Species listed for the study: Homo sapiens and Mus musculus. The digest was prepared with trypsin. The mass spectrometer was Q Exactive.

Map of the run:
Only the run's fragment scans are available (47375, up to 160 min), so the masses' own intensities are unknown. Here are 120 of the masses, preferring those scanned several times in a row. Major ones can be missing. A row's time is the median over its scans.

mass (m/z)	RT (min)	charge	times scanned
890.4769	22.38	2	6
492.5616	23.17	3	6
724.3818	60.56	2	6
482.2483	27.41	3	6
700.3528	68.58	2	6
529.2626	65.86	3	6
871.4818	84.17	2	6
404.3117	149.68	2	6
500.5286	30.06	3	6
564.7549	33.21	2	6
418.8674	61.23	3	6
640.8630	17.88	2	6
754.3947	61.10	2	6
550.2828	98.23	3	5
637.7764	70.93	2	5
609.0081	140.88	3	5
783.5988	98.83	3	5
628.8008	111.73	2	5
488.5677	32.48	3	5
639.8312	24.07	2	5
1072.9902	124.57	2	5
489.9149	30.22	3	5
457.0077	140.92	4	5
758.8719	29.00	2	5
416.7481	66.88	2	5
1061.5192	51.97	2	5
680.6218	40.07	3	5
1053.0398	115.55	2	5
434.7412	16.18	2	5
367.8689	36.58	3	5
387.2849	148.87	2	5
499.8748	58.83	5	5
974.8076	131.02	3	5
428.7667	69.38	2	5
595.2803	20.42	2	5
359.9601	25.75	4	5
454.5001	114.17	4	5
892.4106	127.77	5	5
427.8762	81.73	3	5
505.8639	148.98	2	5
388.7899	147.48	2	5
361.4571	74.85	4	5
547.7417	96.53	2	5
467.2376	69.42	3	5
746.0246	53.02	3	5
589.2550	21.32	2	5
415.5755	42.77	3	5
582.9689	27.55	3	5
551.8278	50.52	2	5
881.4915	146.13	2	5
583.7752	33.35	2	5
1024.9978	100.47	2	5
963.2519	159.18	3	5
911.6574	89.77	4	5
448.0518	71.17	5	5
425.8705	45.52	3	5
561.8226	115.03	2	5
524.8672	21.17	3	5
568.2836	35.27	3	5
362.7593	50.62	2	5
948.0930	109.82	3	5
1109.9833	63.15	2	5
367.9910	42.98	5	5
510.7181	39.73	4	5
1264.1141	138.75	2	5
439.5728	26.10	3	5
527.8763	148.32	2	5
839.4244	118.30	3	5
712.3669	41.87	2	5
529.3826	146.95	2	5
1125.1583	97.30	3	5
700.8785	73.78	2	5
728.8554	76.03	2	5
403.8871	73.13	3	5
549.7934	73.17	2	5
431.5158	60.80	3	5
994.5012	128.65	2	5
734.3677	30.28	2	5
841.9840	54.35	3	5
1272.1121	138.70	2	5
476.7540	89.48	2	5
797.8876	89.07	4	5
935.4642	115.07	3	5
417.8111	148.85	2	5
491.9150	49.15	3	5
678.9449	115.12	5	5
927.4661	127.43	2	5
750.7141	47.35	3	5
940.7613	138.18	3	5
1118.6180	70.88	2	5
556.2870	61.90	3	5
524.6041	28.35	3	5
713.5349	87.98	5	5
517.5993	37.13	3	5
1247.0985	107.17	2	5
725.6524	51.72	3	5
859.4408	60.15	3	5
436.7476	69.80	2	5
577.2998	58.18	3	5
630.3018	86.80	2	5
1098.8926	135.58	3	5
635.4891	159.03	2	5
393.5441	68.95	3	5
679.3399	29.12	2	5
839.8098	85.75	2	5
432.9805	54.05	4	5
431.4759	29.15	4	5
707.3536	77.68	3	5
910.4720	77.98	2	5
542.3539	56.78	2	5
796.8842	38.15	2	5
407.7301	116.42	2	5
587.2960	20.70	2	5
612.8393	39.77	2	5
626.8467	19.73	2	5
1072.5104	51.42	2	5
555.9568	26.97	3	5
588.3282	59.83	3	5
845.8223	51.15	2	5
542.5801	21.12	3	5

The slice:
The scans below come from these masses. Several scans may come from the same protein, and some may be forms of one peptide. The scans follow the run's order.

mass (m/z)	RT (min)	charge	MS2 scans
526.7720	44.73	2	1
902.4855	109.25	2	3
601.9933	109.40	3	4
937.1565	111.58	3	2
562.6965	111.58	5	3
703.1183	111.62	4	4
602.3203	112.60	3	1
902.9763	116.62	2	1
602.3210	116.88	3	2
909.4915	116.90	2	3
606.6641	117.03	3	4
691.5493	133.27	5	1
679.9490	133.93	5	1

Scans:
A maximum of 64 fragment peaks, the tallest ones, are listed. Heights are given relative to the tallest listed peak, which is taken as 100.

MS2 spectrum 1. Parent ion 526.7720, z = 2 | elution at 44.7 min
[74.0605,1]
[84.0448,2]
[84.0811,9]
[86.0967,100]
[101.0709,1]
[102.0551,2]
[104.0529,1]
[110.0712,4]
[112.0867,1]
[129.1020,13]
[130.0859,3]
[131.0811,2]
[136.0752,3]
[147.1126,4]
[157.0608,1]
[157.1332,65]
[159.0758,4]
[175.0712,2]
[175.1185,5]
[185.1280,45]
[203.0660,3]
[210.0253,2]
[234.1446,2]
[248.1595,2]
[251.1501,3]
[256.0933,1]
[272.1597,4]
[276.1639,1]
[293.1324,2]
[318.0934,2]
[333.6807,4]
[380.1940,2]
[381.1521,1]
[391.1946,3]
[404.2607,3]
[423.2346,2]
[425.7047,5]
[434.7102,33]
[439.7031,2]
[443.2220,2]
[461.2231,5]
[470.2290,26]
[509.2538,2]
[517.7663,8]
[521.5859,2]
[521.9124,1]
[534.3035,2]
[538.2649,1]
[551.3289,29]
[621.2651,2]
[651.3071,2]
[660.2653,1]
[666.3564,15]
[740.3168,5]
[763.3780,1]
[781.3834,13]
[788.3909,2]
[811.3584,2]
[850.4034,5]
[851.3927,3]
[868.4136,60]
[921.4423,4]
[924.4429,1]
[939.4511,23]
Fragment matches:
| m/z | ion |
|---|---|
| 147.1126 | y1 |
| 248.1595 | y2 |
| 404.2607 | y3 |
| 551.3289 | y4 |
| 666.3564 | y5 |
| 333.6807 | y5^2+ |
| 781.3834 | y6 |
| 391.1946 | y6^2+ |
| 868.4136 | y7 |
| 434.7102 | y7^2+ |
| 939.4511 | y8 |
| 470.2290 | y8^2+ |
| 185.1280 | b2 |
| 272.1597 | b3 |
| 129.1020 | y1-H2O |
| 130.0859 | y1-NH3 |
| 534.3035 | y4-NH3 |
| 763.3780 | y6-H2O |
| 850.4034 | y7-H2O |
| 851.3927 | y7-NH3 |
| 425.7047 | y7-H2O^2+ |
| 921.4423 | y8-H2O |
| 461.2231 | y8-H2O^2+ |
| 157.1332 | a2 |
| 517.7663 | prec-H2O^2+ |
| 131.0811 | int AS-CO |
| 159.0758 | int AS |
| 175.0712 | int SD-CO |
| 203.0660 | int SD |
| 318.0934 | int SDD |
| 74.0605 | imm. T |
| 84.0811 | imm. K-NH3 |
| 86.0967 | imm. L/I |
| 112.0867 | imm. R-NH3 |
Top candidate: LASDDFRTK
Estimated probability: 99%
Source protein: Keratin, type I cuticular Ha3-I (KRT33A, O76009, Homo sapiens) (or a close relative), a common contaminant

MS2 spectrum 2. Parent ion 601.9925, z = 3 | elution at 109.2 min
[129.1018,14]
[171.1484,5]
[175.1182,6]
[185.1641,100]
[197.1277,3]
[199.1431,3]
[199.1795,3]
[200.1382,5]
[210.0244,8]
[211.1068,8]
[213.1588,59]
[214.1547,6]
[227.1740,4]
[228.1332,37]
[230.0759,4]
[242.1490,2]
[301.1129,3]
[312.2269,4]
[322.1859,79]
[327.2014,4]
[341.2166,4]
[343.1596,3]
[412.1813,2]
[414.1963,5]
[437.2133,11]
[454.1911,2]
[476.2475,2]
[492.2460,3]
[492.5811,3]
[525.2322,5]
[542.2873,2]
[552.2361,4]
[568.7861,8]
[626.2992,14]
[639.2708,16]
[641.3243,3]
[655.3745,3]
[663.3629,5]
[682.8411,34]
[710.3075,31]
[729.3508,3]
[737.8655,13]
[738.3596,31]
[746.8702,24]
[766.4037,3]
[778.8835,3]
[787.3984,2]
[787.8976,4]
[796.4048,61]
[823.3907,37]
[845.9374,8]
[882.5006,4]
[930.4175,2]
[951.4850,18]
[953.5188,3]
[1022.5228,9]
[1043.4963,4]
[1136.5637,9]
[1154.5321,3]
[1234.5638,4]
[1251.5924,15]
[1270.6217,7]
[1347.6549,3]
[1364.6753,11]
Fragment matches:
| m/z | ion |
|---|---|
| 175.1182 | y1 |
| 322.1859 | y2 |
| 437.2133 | y3 |
| 552.2361 | y4 |
| 639.2708 | y5 |
| 710.3075 | y6 |
| 823.3907 | y7 |
| 951.4850 | y8 |
| 476.2475 | y8^2+ |
| 1022.5228 | y9 |
| 1136.5637 | y10 |
| 568.7861 | y10^2+ |
| 1251.5924 | y11 |
| 626.2992 | y11^2+ |
| 1364.6753 | y12 |
| 682.8411 | y12^2+ |
| 746.8702 | y13^2+ |
| 796.4048 | y14^2+ |
| 845.9374 | y15^2+ |
| 213.1588 | b2 |
| 312.2269 | b3 |
| 1234.5638 | y11-NH3 |
| 1347.6549 | y12-NH3 |
| 737.8655 | y13-H2O^2+ |
| 738.3596 | y13-NH3^2+ |
| 787.3984 | y14-H2O^2+ |
| 787.8976 | y14-NH3^2+ |
| 185.1641 | a2 |
| 171.1484 | int VV-CO |
| 199.1431 | int VV |
| 200.1382 | int AK |
| 214.1547 | int QI-CO |
| 228.1332 | int VQ |
| 230.0759 | int DN |
| 242.1490 | int QI |
| 301.1129 | int DNA |
| 327.2014 | int VVQ |
| 341.2166 | int VQI |
| 343.1596 | int IDN |
| 414.1963 | int IDNA |
Top candidate: LVVQIDNAKLASDDFR
Estimated probability: 99%
Source protein: Keratin, type I cuticular Ha3-I (KRT33A, O76009, Homo sapiens) (or a close relative), a common contaminant

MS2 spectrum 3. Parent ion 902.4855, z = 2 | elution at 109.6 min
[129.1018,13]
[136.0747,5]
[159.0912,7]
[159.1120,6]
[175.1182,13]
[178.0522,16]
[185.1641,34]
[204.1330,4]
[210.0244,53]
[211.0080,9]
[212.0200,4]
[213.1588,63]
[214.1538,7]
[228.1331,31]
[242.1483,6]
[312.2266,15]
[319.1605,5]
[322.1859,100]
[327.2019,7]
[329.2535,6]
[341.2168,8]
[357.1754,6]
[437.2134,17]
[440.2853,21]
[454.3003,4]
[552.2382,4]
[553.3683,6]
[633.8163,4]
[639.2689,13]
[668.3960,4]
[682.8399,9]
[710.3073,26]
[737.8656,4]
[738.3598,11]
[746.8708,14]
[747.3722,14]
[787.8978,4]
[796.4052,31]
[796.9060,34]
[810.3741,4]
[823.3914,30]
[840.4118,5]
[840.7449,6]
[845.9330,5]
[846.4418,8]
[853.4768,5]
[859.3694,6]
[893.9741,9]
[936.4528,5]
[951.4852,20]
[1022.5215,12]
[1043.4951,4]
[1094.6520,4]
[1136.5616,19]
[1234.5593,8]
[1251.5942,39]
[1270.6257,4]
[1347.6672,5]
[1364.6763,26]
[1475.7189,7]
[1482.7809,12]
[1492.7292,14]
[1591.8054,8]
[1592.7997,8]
The same neutral mass as scan 2, in a different charge state and at about the same time. Recurring here: scan 2's y9, y10, y11, y12, y12^2+, y13^2+, y14^2+ and y15^2+.
Fragment matches:
| m/z | ion |
|---|---|
| 175.1182 | y1 |
| 322.1859 | y2 |
| 437.2134 | y3 |
| 552.2382 | y4 |
| 639.2689 | y5 |
| 710.3073 | y6 |
| 823.3914 | y7 |
| 951.4852 | y8 |
| 1022.5215 | y9 |
| 1136.5616 | y10 |
| 1251.5942 | y11 |
| 1364.6763 | y12 |
| 682.8399 | y12^2+ |
| 1492.7292 | y13 |
| 746.8708 | y13^2+ |
| 1591.8054 | y14 |
| 796.4052 | y14^2+ |
| 845.9330 | y15^2+ |
| 213.1588 | b2 |
| 312.2266 | b3 |
| 440.2853 | b4 |
| 553.3683 | b5 |
| 668.3960 | b6 |
| 853.4768 | b8 |
| 1094.6520 | b10 |
| 1482.7809 | b14 |
| 1234.5593 | y11-NH3 |
| 1475.7189 | y13-NH3 |
| 737.8656 | y13-H2O^2+ |
| 738.3598 | y13-NH3^2+ |
| 787.8978 | y14-NH3^2+ |
| 185.1641 | a2 |
| 893.9741 | prec-NH3^2+ |
| 214.1538 | int QI-CO |
| 228.1331 | int VQ |
| 242.1483 | int QI |
| 327.2019 | int VVQ |
| 341.2168 | int VQI |
| 357.1754 | int QID |
| 747.3722 | y13^2+ iso1 |
| 796.9060 | y14^2+ iso1 |
| 846.4418 | y15^2+ iso1 |
| 1592.7997 | y14 iso1 |
Top candidate: LVVQIDNAKLASDDFR
Estimated probability: 99%
Source protein: Keratin, type I cuticular Ha3-I (KRT33A, O76009, Homo sapiens) (or a close relative), a common contaminant

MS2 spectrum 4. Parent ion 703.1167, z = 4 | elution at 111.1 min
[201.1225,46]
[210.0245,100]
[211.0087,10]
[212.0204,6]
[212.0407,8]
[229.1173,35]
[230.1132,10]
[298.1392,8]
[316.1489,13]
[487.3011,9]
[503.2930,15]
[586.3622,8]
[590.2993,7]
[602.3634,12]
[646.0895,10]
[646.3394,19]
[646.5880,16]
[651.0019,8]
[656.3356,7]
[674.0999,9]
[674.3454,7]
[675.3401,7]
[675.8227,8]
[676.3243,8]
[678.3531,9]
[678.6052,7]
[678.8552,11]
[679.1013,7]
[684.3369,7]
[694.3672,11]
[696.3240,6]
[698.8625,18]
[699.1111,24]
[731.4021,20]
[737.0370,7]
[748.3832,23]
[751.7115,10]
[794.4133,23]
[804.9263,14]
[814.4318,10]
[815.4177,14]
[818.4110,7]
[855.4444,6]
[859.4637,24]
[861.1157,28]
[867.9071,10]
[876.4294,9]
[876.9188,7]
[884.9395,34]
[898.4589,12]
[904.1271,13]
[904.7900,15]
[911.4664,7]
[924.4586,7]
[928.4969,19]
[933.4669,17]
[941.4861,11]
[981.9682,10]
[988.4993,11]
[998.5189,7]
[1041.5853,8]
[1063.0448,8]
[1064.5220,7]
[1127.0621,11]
Fragment matches:
| m/z | ion |
|---|---|
| 503.2930 | y4 |
| 602.3634 | y5 |
| 731.4021 | y6 |
| 859.4637 | y7 |
| 988.4993 | y8 |
| 684.3369 | y11^2+ |
| 748.3832 | y12^2+ |
| 804.9263 | y13^2+ |
| 884.9395 | y14^2+ |
| 590.2993 | y14^3+ |
| 941.4861 | y15^2+ |
| 1127.0621 | y18^2+ |
| 751.7115 | y18^3+ |
| 794.4133 | y19^3+ |
| 861.1157 | y21^3+ |
| 646.0895 | y21^4+ |
| 904.1271 | y22^3+ |
| 678.3531 | y22^4+ |
| 229.1173 | b2 |
| 316.1489 | b3 |
| 815.4177 | b7 |
| 928.4969 | b8 |
| 1041.5853 | b9 |
| 911.4664 | b15^2+ |
| 651.0019 | b16^3+ |
| 675.3401 | y11-H2O^2+ |
| 675.8227 | y11-NH3^2+ |
| 876.4294 | y14-NH3^2+ |
| 298.1392 | b3-H2O |
| 201.1225 | a2 |
| 698.8625 | prec-NH3^4+ |
| 646.3394 | y21^4+ iso1 |
| 646.5880 | y21^4+ iso2 |
| 676.3243 | y11-NH3^2+ iso1 |
| 678.6052 | y22^4+ iso1 |
| 678.8552 | y22^4+ iso2 |
| 679.1013 | y22^4+ iso3 |
| 699.1111 | prec-NH3^4+ iso1 |
Top candidate: VESLKEELIC(+57.02)LKQNHEQEVNTLR
Estimated probability: 50%
Next best: VESLKEELLC(+57.02)LKQNHEQEVNTLR - 50%
Source protein: Keratin, type I cuticular Ha3-I (KRT33A, O76009, Homo sapiens) (or a close relative), a common contaminant

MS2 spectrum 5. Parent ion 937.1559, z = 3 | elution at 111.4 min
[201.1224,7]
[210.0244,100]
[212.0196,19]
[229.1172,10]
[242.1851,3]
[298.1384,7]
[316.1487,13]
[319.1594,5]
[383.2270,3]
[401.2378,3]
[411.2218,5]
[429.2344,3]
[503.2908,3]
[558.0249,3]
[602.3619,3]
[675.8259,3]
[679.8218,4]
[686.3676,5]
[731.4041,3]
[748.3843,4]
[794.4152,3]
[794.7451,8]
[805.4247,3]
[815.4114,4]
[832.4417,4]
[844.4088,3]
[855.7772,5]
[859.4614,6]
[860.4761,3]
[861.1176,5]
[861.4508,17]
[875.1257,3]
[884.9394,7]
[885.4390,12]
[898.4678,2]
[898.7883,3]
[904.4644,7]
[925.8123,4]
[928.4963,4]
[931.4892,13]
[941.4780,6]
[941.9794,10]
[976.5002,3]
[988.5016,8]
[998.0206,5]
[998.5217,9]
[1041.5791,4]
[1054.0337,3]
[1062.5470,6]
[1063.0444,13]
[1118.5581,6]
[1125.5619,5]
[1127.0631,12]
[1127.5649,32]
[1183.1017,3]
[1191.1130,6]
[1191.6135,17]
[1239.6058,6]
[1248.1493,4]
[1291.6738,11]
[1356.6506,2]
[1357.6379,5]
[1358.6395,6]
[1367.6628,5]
Fragment matches:
| m/z | ion |
|---|---|
| 503.2908 | y4 |
| 602.3619 | y5 |
| 731.4041 | y6 |
| 859.4614 | y7 |
| 988.5016 | y8 |
| 1125.5619 | y9 |
| 1239.6058 | y10 |
| 1367.6628 | y11 |
| 748.3843 | y12^2+ |
| 884.9394 | y14^2+ |
| 941.4780 | y15^2+ |
| 998.0206 | y16^2+ |
| 1062.5470 | y17^2+ |
| 1127.0631 | y18^2+ |
| 1191.1130 | y19^2+ |
| 861.1176 | y21^3+ |
| 229.1172 | b2 |
| 316.1487 | b3 |
| 429.2344 | b4 |
| 686.3676 | b6 |
| 815.4114 | b7 |
| 928.4963 | b8 |
| 1041.5791 | b9 |
| 675.8259 | y11-NH3^2+ |
| 1054.0337 | y17-NH3^2+ |
| 1118.5581 | y18-NH3^2+ |
| 298.1384 | b3-H2O |
| 411.2218 | b4-H2O |
| 201.1224 | a2 |
| 401.2378 | a4 |
| 931.4892 | prec-NH3^3+ |
| 885.4390 | y14^2+ iso1 |
| 941.9794 | y15^2+ iso1 |
| 998.5217 | y16^2+ iso1 |
| 1063.0444 | y17^2+ iso1 |
| 1127.5649 | y18^2+ iso1 |
Top candidate: VESLKEELIC(+57.02)LKQNHEQEVNTLR
Estimated probability: 50%
Next best: VESLKEELLC(+57.02)LKQNHEQEVNTLR - 50%
Source protein: Keratin, type I cuticular Ha3-I (KRT33A, O76009, Homo sapiens) (or a close relative), a common contaminant

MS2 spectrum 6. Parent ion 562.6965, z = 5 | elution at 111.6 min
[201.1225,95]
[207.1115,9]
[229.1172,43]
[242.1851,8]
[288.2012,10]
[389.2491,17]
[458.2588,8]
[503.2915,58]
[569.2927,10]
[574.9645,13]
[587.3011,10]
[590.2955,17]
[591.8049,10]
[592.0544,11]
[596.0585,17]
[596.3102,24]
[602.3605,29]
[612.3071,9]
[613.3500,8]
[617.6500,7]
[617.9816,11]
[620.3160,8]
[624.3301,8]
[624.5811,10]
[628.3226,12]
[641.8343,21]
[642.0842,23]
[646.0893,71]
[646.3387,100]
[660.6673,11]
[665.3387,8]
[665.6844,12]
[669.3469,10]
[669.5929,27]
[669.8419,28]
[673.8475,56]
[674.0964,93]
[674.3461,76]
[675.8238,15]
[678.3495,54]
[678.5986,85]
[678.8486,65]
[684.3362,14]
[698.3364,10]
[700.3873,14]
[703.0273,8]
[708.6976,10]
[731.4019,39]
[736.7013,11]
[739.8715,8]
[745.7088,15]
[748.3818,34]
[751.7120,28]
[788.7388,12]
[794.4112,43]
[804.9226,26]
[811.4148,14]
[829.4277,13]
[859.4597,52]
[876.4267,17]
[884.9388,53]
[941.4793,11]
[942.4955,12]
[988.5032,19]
Fragment matches:
| m/z | ion |
|---|---|
| 288.2012 | y2 |
| 389.2491 | y3 |
| 503.2915 | y4 |
| 602.3605 | y5 |
| 731.4019 | y6 |
| 859.4597 | y7 |
| 988.5032 | y8 |
| 684.3362 | y11^2+ |
| 748.3818 | y12^2+ |
| 804.9226 | y13^2+ |
| 884.9388 | y14^2+ |
| 590.2955 | y14^3+ |
| 941.4793 | y15^2+ |
| 665.6844 | y16^3+ |
| 708.6976 | y17^3+ |
| 751.7120 | y18^3+ |
| 794.4112 | y19^3+ |
| 229.1172 | b2 |
| 736.7013 | b18^3+ |
| 675.8238 | y11-NH3^2+ |
| 739.8715 | y12-NH3^2+ |
| 876.4267 | y14-NH3^2+ |
| 669.3469 | b6-NH3 |
| 201.1225 | a2 |
| 242.1851 | int LK |
| 458.2588 | int ESLK |
Top candidate: VESLKEELIC(+57.02)LKQNHEQEVNTLR
Estimated probability: 50%
Next best: VESLKEELLC(+57.02)LKQNHEQEVNTLR - 50%
Source protein: Keratin, type I cuticular Ha3-I (KRT33A, O76009, Homo sapiens) (or a close relative), a common contaminant

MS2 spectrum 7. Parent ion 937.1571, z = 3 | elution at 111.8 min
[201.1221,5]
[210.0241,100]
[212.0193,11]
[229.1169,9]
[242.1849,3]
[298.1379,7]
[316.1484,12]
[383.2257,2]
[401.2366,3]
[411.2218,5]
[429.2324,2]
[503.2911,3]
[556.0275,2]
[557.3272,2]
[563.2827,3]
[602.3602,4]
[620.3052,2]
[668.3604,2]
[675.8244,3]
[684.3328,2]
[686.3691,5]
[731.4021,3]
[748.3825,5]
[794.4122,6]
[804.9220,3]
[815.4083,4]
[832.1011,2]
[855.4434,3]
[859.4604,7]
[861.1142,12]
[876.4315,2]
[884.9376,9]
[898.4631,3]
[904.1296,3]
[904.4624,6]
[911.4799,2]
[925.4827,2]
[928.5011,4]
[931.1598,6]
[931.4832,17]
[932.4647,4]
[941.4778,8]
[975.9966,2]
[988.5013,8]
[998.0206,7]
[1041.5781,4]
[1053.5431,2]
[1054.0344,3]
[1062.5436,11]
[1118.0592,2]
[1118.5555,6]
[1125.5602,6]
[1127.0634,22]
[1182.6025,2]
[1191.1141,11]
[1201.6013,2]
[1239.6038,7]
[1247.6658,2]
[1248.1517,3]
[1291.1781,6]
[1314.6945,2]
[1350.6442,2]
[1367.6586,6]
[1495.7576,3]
Fragment matches:
| m/z | ion |
|---|---|
| 503.2911 | y4 |
| 602.3602 | y5 |
| 731.4021 | y6 |
| 859.4604 | y7 |
| 988.5013 | y8 |
| 1125.5602 | y9 |
| 563.2827 | y9^2+ |
| 1239.6038 | y10 |
| 620.3052 | y10^2+ |
| 1367.6586 | y11 |
| 684.3328 | y11^2+ |
| 1495.7576 | y12 |
| 748.3825 | y12^2+ |
| 804.9220 | y13^2+ |
| 884.9376 | y14^2+ |
| 941.4778 | y15^2+ |
| 998.0206 | y16^2+ |
| 1062.5436 | y17^2+ |
| 1127.0634 | y18^2+ |
| 1191.1141 | y19^2+ |
| 832.1011 | y20^3+ |
| 1291.1781 | y21^2+ |
| 861.1142 | y21^3+ |
| 904.1296 | y22^3+ |
| 229.1169 | b2 |
| 316.1484 | b3 |
| 429.2324 | b4 |
| 557.3272 | b5 |
| 686.3691 | b6 |
| 815.4083 | b7 |
| 928.5011 | b8 |
| 1041.5781 | b9 |
| 1201.6013 | b10 |
| 1314.6945 | b11 |
| 911.4799 | b15^2+ |
| 975.9966 | b16^2+ |
| 1350.6442 | y11-NH3 |
| 675.8244 | y11-NH3^2+ |
| 876.4315 | y14-NH3^2+ |
| 1053.5431 | y17-H2O^2+ |
| 1054.0344 | y17-NH3^2+ |
| 1118.0592 | y18-H2O^2+ |
| 1118.5555 | y18-NH3^2+ |
| 1182.6025 | y19-NH3^2+ |
| 298.1379 | b3-H2O |
| 411.2218 | b4-H2O |
| 668.3604 | b6-H2O |
| 201.1221 | a2 |
| 401.2366 | a4 |
| 931.4832 | prec-NH3^3+ |
| 242.1849 | int LK |
| 904.4624 | y22^3+ iso1 |
Top candidate: VESLKEELIC(+57.02)LKQNHEQEVNTLR
Estimated probability: 50%
Next best: VESLKEELLC(+57.02)LKQNHEQEVNTLR - 50%
Source protein: Keratin, type I cuticular Ha3-I (KRT33A, O76009, Homo sapiens) (or a close relative), a common contaminant

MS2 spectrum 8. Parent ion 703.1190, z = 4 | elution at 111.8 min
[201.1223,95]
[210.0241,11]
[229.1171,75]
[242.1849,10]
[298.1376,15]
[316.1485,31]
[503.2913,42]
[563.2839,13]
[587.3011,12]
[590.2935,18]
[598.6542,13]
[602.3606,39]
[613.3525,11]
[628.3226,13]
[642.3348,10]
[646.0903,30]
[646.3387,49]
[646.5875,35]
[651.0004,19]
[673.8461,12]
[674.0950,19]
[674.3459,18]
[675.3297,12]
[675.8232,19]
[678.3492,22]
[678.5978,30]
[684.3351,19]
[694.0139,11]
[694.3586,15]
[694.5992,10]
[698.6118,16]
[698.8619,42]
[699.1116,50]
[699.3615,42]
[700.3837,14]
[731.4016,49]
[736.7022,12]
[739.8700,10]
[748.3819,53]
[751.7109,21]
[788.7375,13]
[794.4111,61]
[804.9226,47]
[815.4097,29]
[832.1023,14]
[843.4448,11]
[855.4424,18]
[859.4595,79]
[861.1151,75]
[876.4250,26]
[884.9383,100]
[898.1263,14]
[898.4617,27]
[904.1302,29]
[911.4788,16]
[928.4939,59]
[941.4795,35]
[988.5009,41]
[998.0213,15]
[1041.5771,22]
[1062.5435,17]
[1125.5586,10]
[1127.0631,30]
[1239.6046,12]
Fragment matches:
| m/z | ion |
|---|---|
| 503.2913 | y4 |
| 602.3606 | y5 |
| 731.4016 | y6 |
| 859.4595 | y7 |
| 988.5009 | y8 |
| 1125.5586 | y9 |
| 563.2839 | y9^2+ |
| 1239.6046 | y10 |
| 684.3351 | y11^2+ |
| 748.3819 | y12^2+ |
| 804.9226 | y13^2+ |
| 884.9383 | y14^2+ |
| 590.2935 | y14^3+ |
| 941.4795 | y15^2+ |
| 998.0213 | y16^2+ |
| 1062.5435 | y17^2+ |
| 1127.0631 | y18^2+ |
| 751.7109 | y18^3+ |
| 794.4111 | y19^3+ |
| 832.1023 | y20^3+ |
| 861.1151 | y21^3+ |
| 646.0903 | y21^4+ |
| 904.1302 | y22^3+ |
| 678.3492 | y22^4+ |
| 229.1171 | b2 |
| 316.1485 | b3 |
| 815.4097 | b7 |
| 928.4939 | b8 |
| 1041.5771 | b9 |
| 911.4788 | b15^2+ |
| 651.0004 | b16^3+ |
| 736.7022 | b18^3+ |
| 675.3297 | y11-H2O^2+ |
| 675.8232 | y11-NH3^2+ |
| 739.8700 | y12-NH3^2+ |
| 876.4250 | y14-NH3^2+ |
| 298.1376 | b3-H2O |
| 201.1223 | a2 |
| 698.6118 | prec-H2O^4+ |
| 698.8619 | prec-NH3^4+ |
| 242.1849 | int LK |
| 646.3387 | y21^4+ iso1 |
| 646.5875 | y21^4+ iso2 |
| 678.5978 | y22^4+ iso1 |
| 699.1116 | prec-NH3^4+ iso1 |
| 699.3615 | prec-NH3^4+ iso2 |
Top candidate: VESLKEELIC(+57.02)LKQNHEQEVNTLR
Estimated probability: 50%
Next best: VESLKEELLC(+57.02)LKQNHEQEVNTLR - 50%
Source protein: Keratin, type I cuticular Ha3-I (KRT33A, O76009, Homo sapiens) (or a close relative), a common contaminant

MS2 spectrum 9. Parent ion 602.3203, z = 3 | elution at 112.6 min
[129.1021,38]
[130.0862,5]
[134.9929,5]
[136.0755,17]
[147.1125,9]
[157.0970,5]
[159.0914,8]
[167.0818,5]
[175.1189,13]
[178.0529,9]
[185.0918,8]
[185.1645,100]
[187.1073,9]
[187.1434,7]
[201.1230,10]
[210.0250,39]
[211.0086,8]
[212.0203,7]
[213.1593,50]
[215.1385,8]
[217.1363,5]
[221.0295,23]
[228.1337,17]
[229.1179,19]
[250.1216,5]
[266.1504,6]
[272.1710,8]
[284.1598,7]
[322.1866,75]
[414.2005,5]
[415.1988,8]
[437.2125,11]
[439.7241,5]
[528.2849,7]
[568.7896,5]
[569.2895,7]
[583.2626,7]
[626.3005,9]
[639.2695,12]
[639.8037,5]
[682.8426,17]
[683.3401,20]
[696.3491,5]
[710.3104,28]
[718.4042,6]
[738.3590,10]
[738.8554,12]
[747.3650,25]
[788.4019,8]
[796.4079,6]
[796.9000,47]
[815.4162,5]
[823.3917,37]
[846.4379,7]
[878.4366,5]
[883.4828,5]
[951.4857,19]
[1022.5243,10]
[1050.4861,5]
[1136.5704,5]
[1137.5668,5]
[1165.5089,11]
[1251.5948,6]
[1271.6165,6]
Compared with scan 3, the neutral mass is about 0.98 Da heavier. Shared peaks include scan 3's y5, y6, y7, y8, y9, y10, y11 and y12^2+. Shifted by that mass, divided by the ion's charge: scan 3's y13^2+ to 747.3650, y14^2+ to 796.9000, y15^2+ to 846.4379.
Fragment matches:
| m/z | ion |
|---|---|
| 175.1189 | y1 |
| 322.1866 | y2 |
| 437.2125 | y3 |
| 639.2695 | y5 |
| 710.3104 | y6 |
| 823.3917 | y7 |
| 951.4857 | y8 |
| 1022.5243 | y9 |
| 1136.5704 | y10 |
| 568.7896 | y10^2+ |
| 1251.5948 | y11 |
| 626.3005 | y11^2+ |
| 682.8426 | y12^2+ |
| 747.3650 | y13^2+ |
| 796.9000 | y14^2+ |
| 846.4379 | y15^2+ |
| 213.1593 | b2 |
| 738.3590 | y13-H2O^2+ |
| 738.8554 | y13-NH3^2+ |
| 185.1645 | a2 |
| 201.1230 | int VQ(+0.98)-CO |
| 229.1179 | int VQ(+0.98) |
| 414.2005 | int IDNA |
| 569.2895 | y10^2+ iso1 |
| 683.3401 | y12^2+ iso1 |
| 1137.5668 | y10 iso1 |
Top candidate: LVVQ(+0.98)IDNAKLASDDFR
Estimated probability: 98%
Source protein: Keratin, type I cuticular Ha3-I (KRT33A, O76009, Homo sapiens) (or a close relative), a common contaminant

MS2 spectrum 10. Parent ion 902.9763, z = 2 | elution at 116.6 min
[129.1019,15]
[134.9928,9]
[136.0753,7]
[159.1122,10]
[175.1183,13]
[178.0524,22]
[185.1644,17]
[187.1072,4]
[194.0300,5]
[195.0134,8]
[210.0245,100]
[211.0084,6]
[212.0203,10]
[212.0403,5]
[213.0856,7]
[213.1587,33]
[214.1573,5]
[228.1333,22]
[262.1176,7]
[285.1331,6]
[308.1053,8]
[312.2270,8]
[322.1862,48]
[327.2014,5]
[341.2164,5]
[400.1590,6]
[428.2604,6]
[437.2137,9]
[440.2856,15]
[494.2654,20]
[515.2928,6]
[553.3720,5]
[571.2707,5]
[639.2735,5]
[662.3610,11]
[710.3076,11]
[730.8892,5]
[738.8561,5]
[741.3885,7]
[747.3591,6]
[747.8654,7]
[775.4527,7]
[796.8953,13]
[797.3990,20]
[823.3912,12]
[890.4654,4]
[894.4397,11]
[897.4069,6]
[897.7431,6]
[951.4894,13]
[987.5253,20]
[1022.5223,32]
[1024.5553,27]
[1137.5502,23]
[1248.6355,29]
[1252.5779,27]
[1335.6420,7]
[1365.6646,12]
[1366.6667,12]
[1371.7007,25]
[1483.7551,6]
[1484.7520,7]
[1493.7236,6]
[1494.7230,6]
Same neutral mass as scan 9, in a different charge state, but 4 min later. A modification may sit on another residue here, which would move the fragments between the two sites. Shared peaks include scan 9's y3, y5, y6, y7, y8, y9, y13^2+ and y14^2+.
Fragment matches:
| m/z | ion |
|---|---|
| 175.1183 | y1 |
| 322.1862 | y2 |
| 437.2137 | y3 |
| 639.2735 | y5 |
| 710.3076 | y6 |
| 823.3912 | y7 |
| 951.4894 | y8 |
| 1022.5223 | y9 |
| 1137.5502 | y10 |
| 1252.5779 | y11 |
| 1365.6646 | y12 |
| 1493.7236 | y13 |
| 747.3591 | y13^2+ |
| 796.8953 | y14^2+ |
| 213.1587 | b2 |
| 312.2270 | b3 |
| 440.2856 | b4 |
| 553.3720 | b5 |
| 1483.7551 | b14 |
| 738.8561 | y13-NH3^2+ |
| 185.1644 | a2 |
| 327.2014 | int VVQ |
| 341.2164 | int VQI |
| 747.8654 | y13^2+ iso1 |
| 797.3990 | y14^2+ iso1 |
| 1366.6667 | y12 iso1 |
| 1484.7520 | b14 iso1 |
| 1494.7230 | y13 iso1 |
Top candidate: LVVQIDN(+0.98)AKLASDDFR
Estimated probability: 99%
Source protein: Keratin, type I cuticular Ha3-I (KRT33A, O76009, Homo sapiens) (or a close relative), a common contaminant

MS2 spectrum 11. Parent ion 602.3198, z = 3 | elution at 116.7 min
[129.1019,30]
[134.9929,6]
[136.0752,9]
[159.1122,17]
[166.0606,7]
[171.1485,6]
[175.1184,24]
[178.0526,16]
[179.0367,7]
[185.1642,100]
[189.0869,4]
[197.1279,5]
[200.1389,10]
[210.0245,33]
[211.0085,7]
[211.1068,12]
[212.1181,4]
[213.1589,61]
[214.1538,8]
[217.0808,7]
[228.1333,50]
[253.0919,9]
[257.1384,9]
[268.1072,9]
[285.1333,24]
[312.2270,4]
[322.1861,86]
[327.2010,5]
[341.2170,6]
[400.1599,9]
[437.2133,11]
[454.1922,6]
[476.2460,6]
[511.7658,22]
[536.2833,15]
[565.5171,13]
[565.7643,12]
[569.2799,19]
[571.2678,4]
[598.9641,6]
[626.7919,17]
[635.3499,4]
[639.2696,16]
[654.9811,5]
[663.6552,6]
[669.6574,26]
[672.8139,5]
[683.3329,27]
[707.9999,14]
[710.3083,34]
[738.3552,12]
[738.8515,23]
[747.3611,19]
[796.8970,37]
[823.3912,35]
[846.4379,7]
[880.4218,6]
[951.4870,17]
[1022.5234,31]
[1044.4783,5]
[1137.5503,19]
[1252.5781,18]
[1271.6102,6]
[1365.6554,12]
Same neutral mass as scan 10, at another charge and at about the same time. Shared peaks include scan 10's y7, y8, y9, y10, y11, y12, y13^2+ and y14^2+.
Fragment matches:
| m/z | ion |
|---|---|
| 175.1184 | y1 |
| 322.1861 | y2 |
| 437.2133 | y3 |
| 639.2696 | y5 |
| 710.3083 | y6 |
| 823.3912 | y7 |
| 951.4870 | y8 |
| 476.2460 | y8^2+ |
| 1022.5234 | y9 |
| 511.7658 | y9^2+ |
| 1137.5503 | y10 |
| 569.2799 | y10^2+ |
| 1252.5781 | y11 |
| 626.7919 | y11^2+ |
| 1365.6554 | y12 |
| 683.3329 | y12^2+ |
| 747.3611 | y13^2+ |
| 796.8970 | y14^2+ |
| 846.4379 | y15^2+ |
| 213.1589 | b2 |
| 312.2270 | b3 |
| 268.1072 | y4-NH3^2+ |
| 738.3552 | y13-H2O^2+ |
| 738.8515 | y13-NH3^2+ |
| 185.1642 | a2 |
| 200.1389 | int AK |
| 228.1333 | int VQ |
| 327.2010 | int VVQ |
| 341.2170 | int VQI |
Top candidate: LVVQIDN(+0.98)AKLASDDFR
Estimated probability: 99%
Source protein: Keratin, type I cuticular Ha3-I (KRT33A, O76009, Homo sapiens) (or a close relative), a common contaminant

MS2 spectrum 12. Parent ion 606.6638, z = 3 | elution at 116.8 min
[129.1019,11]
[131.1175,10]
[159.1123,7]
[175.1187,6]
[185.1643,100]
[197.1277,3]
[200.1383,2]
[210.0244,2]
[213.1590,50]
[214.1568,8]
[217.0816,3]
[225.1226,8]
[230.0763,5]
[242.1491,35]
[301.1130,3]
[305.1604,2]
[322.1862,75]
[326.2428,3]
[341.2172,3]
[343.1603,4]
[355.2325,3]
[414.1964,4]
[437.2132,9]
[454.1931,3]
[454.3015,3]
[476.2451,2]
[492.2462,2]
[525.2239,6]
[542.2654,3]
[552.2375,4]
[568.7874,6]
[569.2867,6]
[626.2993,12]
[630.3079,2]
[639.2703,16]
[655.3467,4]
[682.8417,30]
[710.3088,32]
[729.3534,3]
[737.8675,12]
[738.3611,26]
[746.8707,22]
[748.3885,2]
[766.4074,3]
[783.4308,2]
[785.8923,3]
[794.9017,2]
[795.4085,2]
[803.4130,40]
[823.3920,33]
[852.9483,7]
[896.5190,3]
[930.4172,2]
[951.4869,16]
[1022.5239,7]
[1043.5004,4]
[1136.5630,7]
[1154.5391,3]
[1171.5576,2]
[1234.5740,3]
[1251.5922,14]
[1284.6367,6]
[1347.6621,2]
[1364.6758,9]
Fragment matches: none made
Top candidate: not identified

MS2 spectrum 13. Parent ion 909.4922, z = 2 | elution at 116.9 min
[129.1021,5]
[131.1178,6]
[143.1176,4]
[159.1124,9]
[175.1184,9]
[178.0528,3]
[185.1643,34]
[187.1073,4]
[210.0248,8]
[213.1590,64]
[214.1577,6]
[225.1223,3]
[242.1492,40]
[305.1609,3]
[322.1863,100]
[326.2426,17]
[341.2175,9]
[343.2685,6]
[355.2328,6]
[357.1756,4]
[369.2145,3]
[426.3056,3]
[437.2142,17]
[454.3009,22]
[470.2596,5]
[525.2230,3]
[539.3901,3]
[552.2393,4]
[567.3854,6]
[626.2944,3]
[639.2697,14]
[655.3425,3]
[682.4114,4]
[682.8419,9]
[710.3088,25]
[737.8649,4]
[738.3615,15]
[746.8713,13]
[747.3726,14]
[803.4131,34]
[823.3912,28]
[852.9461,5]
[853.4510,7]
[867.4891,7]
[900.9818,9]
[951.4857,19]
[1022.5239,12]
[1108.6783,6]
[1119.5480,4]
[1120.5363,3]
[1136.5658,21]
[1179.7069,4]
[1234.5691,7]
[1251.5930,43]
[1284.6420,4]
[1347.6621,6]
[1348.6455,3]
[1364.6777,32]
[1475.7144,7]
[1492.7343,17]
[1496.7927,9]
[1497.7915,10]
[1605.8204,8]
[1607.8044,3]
Fragment matches: none made
Top candidate: no peptide assigned

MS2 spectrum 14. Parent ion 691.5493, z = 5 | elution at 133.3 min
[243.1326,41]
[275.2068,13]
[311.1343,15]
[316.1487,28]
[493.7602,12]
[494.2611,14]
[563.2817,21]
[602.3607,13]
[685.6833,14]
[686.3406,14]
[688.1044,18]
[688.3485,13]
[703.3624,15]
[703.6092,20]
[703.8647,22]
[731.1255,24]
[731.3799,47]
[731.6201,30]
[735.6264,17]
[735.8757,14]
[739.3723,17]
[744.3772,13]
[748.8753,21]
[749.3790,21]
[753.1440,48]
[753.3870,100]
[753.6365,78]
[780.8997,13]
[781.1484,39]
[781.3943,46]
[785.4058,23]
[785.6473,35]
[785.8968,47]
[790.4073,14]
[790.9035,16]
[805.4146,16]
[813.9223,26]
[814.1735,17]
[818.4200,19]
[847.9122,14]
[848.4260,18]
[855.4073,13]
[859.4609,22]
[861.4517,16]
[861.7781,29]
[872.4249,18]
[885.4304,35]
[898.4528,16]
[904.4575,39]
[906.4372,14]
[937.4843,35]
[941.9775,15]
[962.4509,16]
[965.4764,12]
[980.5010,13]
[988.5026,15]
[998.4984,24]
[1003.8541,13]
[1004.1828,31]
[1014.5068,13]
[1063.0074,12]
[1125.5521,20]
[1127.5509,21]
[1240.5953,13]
Fragment matches:
| m/z | ion |
|---|---|
| 602.3607 | y5 |
| 859.4609 | y7 |
| 988.5026 | y8 |
| 1125.5521 | y9 |
| 563.2817 | y9^2+ |
| 1240.5953 | y10 |
| 748.8753 | y12^2+ |
| 805.4146 | y13^2+ |
| 885.4304 | y14^2+ |
| 941.9775 | y15^2+ |
| 998.4984 | y16^2+ |
| 1127.5509 | y18^2+ |
| 861.4517 | y21^3+ |
| 904.4575 | y22^3+ |
| 937.4843 | y23^3+ |
| 1003.8541 | y25^3+ |
| 316.1487 | b3 |
| 749.3790 | y12^2+ iso1 |
| 1004.1828 | y25^3+ iso1 |
Top candidate: SDLEAQVESLKEELLC(+57.02)LKQN(+0.98)HEQEVNTLR
Estimated probability: 95%
Source protein: Keratin, type I cuticular Ha3-I (KRT33A, O76009, Homo sapiens) (or a close relative), a common contaminant

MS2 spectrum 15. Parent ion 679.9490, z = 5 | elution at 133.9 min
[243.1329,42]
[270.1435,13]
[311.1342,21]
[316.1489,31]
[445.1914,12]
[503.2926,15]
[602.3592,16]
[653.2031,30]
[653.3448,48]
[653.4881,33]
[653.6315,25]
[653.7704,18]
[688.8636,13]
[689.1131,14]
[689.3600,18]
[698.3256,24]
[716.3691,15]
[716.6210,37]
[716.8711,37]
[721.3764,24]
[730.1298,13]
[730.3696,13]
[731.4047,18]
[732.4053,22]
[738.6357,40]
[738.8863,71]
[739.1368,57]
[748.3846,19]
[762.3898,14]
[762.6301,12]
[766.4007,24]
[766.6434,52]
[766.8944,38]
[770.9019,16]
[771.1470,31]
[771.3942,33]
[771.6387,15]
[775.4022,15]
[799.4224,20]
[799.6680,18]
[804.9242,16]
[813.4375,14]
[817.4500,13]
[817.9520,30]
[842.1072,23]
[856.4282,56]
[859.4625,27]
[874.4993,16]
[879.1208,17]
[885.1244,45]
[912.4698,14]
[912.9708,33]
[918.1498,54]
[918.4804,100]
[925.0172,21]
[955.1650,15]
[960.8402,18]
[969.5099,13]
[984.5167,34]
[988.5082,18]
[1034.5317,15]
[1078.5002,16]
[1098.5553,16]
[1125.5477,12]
Relative to scan 14, this peptide measures about 58.00 Da lighter. Shared peaks include that scan's b3, y5, y7, y8 and y9. Shifted by that mass, divided by the ion's charge: that scan's y14^2+ to 856.4282, y15^2+ to 912.9708, y16^2+ to 969.5099, y18^2+ to 1098.5553, y21^3+ to 842.1072.
Fragment matches:
| m/z | ion |
|---|---|
| 503.2926 | y4 |
| 602.3592 | y5 |
| 731.4047 | y6 |
| 859.4625 | y7 |
| 988.5082 | y8 |
| 1125.5477 | y9 |
| 748.3846 | y12^2+ |
| 804.9242 | y13^2+ |
| 856.4282 | y14^2+ |
| 912.9708 | y15^2+ |
| 969.5099 | y16^2+ |
| 1098.5553 | y18^2+ |
| 775.4022 | y19^3+ |
| 842.1072 | y21^3+ |
| 885.1244 | y22^3+ |
| 918.1498 | y23^3+ |
| 960.8402 | y24^3+ |
| 984.5167 | y25^3+ |
| 316.1489 | b3 |
| 445.1914 | b4 |
| 918.4804 | y23^3+ iso1 |
Top candidate: SDLEAQVESLKEELLCLKQNHEQEVNTLR
Estimated probability: 99%
Source protein: Keratin, type I cuticular Ha3-I (KRT33A, O76009, Homo sapiens) (or a close relative), a common contaminant

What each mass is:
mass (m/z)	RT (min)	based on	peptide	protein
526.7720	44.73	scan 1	LASDDFRTK	KRT33A of Homo sapiens (or a close relative), a contaminant
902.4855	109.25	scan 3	LVVQIDNAKLASDDFR	KRT33A of Homo sapiens (or a close relative), a contaminant
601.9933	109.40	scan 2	LVVQIDNAKLASDDFR	KRT33A of Homo sapiens (or a close relative), a contaminant
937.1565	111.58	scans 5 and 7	VESLKEELIC(+57.02)LKQNHEQEVNTLR (I or L uncertain)	KRT33A of Homo sapiens (or a close relative), a contaminant
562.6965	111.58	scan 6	VESLKEELIC(+57.02)LKQNHEQEVNTLR (I or L uncertain)	KRT33A of Homo sapiens (or a close relative), a contaminant
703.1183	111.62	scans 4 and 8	VESLKEELIC(+57.02)LKQNHEQEVNTLR (I or L uncertain)	KRT33A of Homo sapiens (or a close relative), a contaminant
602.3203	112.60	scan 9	LVVQ(+0.98)IDNAKLASDDFR	KRT33A of Homo sapiens (or a close relative), a contaminant
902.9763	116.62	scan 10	LVVQIDN(+0.98)AKLASDDFR	KRT33A of Homo sapiens (or a close relative), a contaminant
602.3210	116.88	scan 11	LVVQIDN(+0.98)AKLASDDFR	KRT33A of Homo sapiens (or a close relative), a contaminant
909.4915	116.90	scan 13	unlabelled	-
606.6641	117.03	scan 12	unlabelled	-
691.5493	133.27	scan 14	SDLEAQVESLKEELLC(+57.02)LKQN(+0.98)HEQEVNTLR	KRT33A of Homo sapiens (or a close relative), a contaminant
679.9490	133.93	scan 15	SDLEAQVESLKEELLCLKQNHEQEVNTLR	KRT33A of Homo sapiens (or a close relative), a contaminant

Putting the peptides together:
- Scans 1, 2, 3, 4, 5, 6, 7, 8, 9, 10, 11, 14 and 15: 4 peptides of Keratin, type I cuticular Ha3-I (KRT33A, O76009, Homo sapiens), a common contaminant. These scans cover residues 127-144 and 174-202 of its 404 residues. 2 of the peptides could also come from a close relative.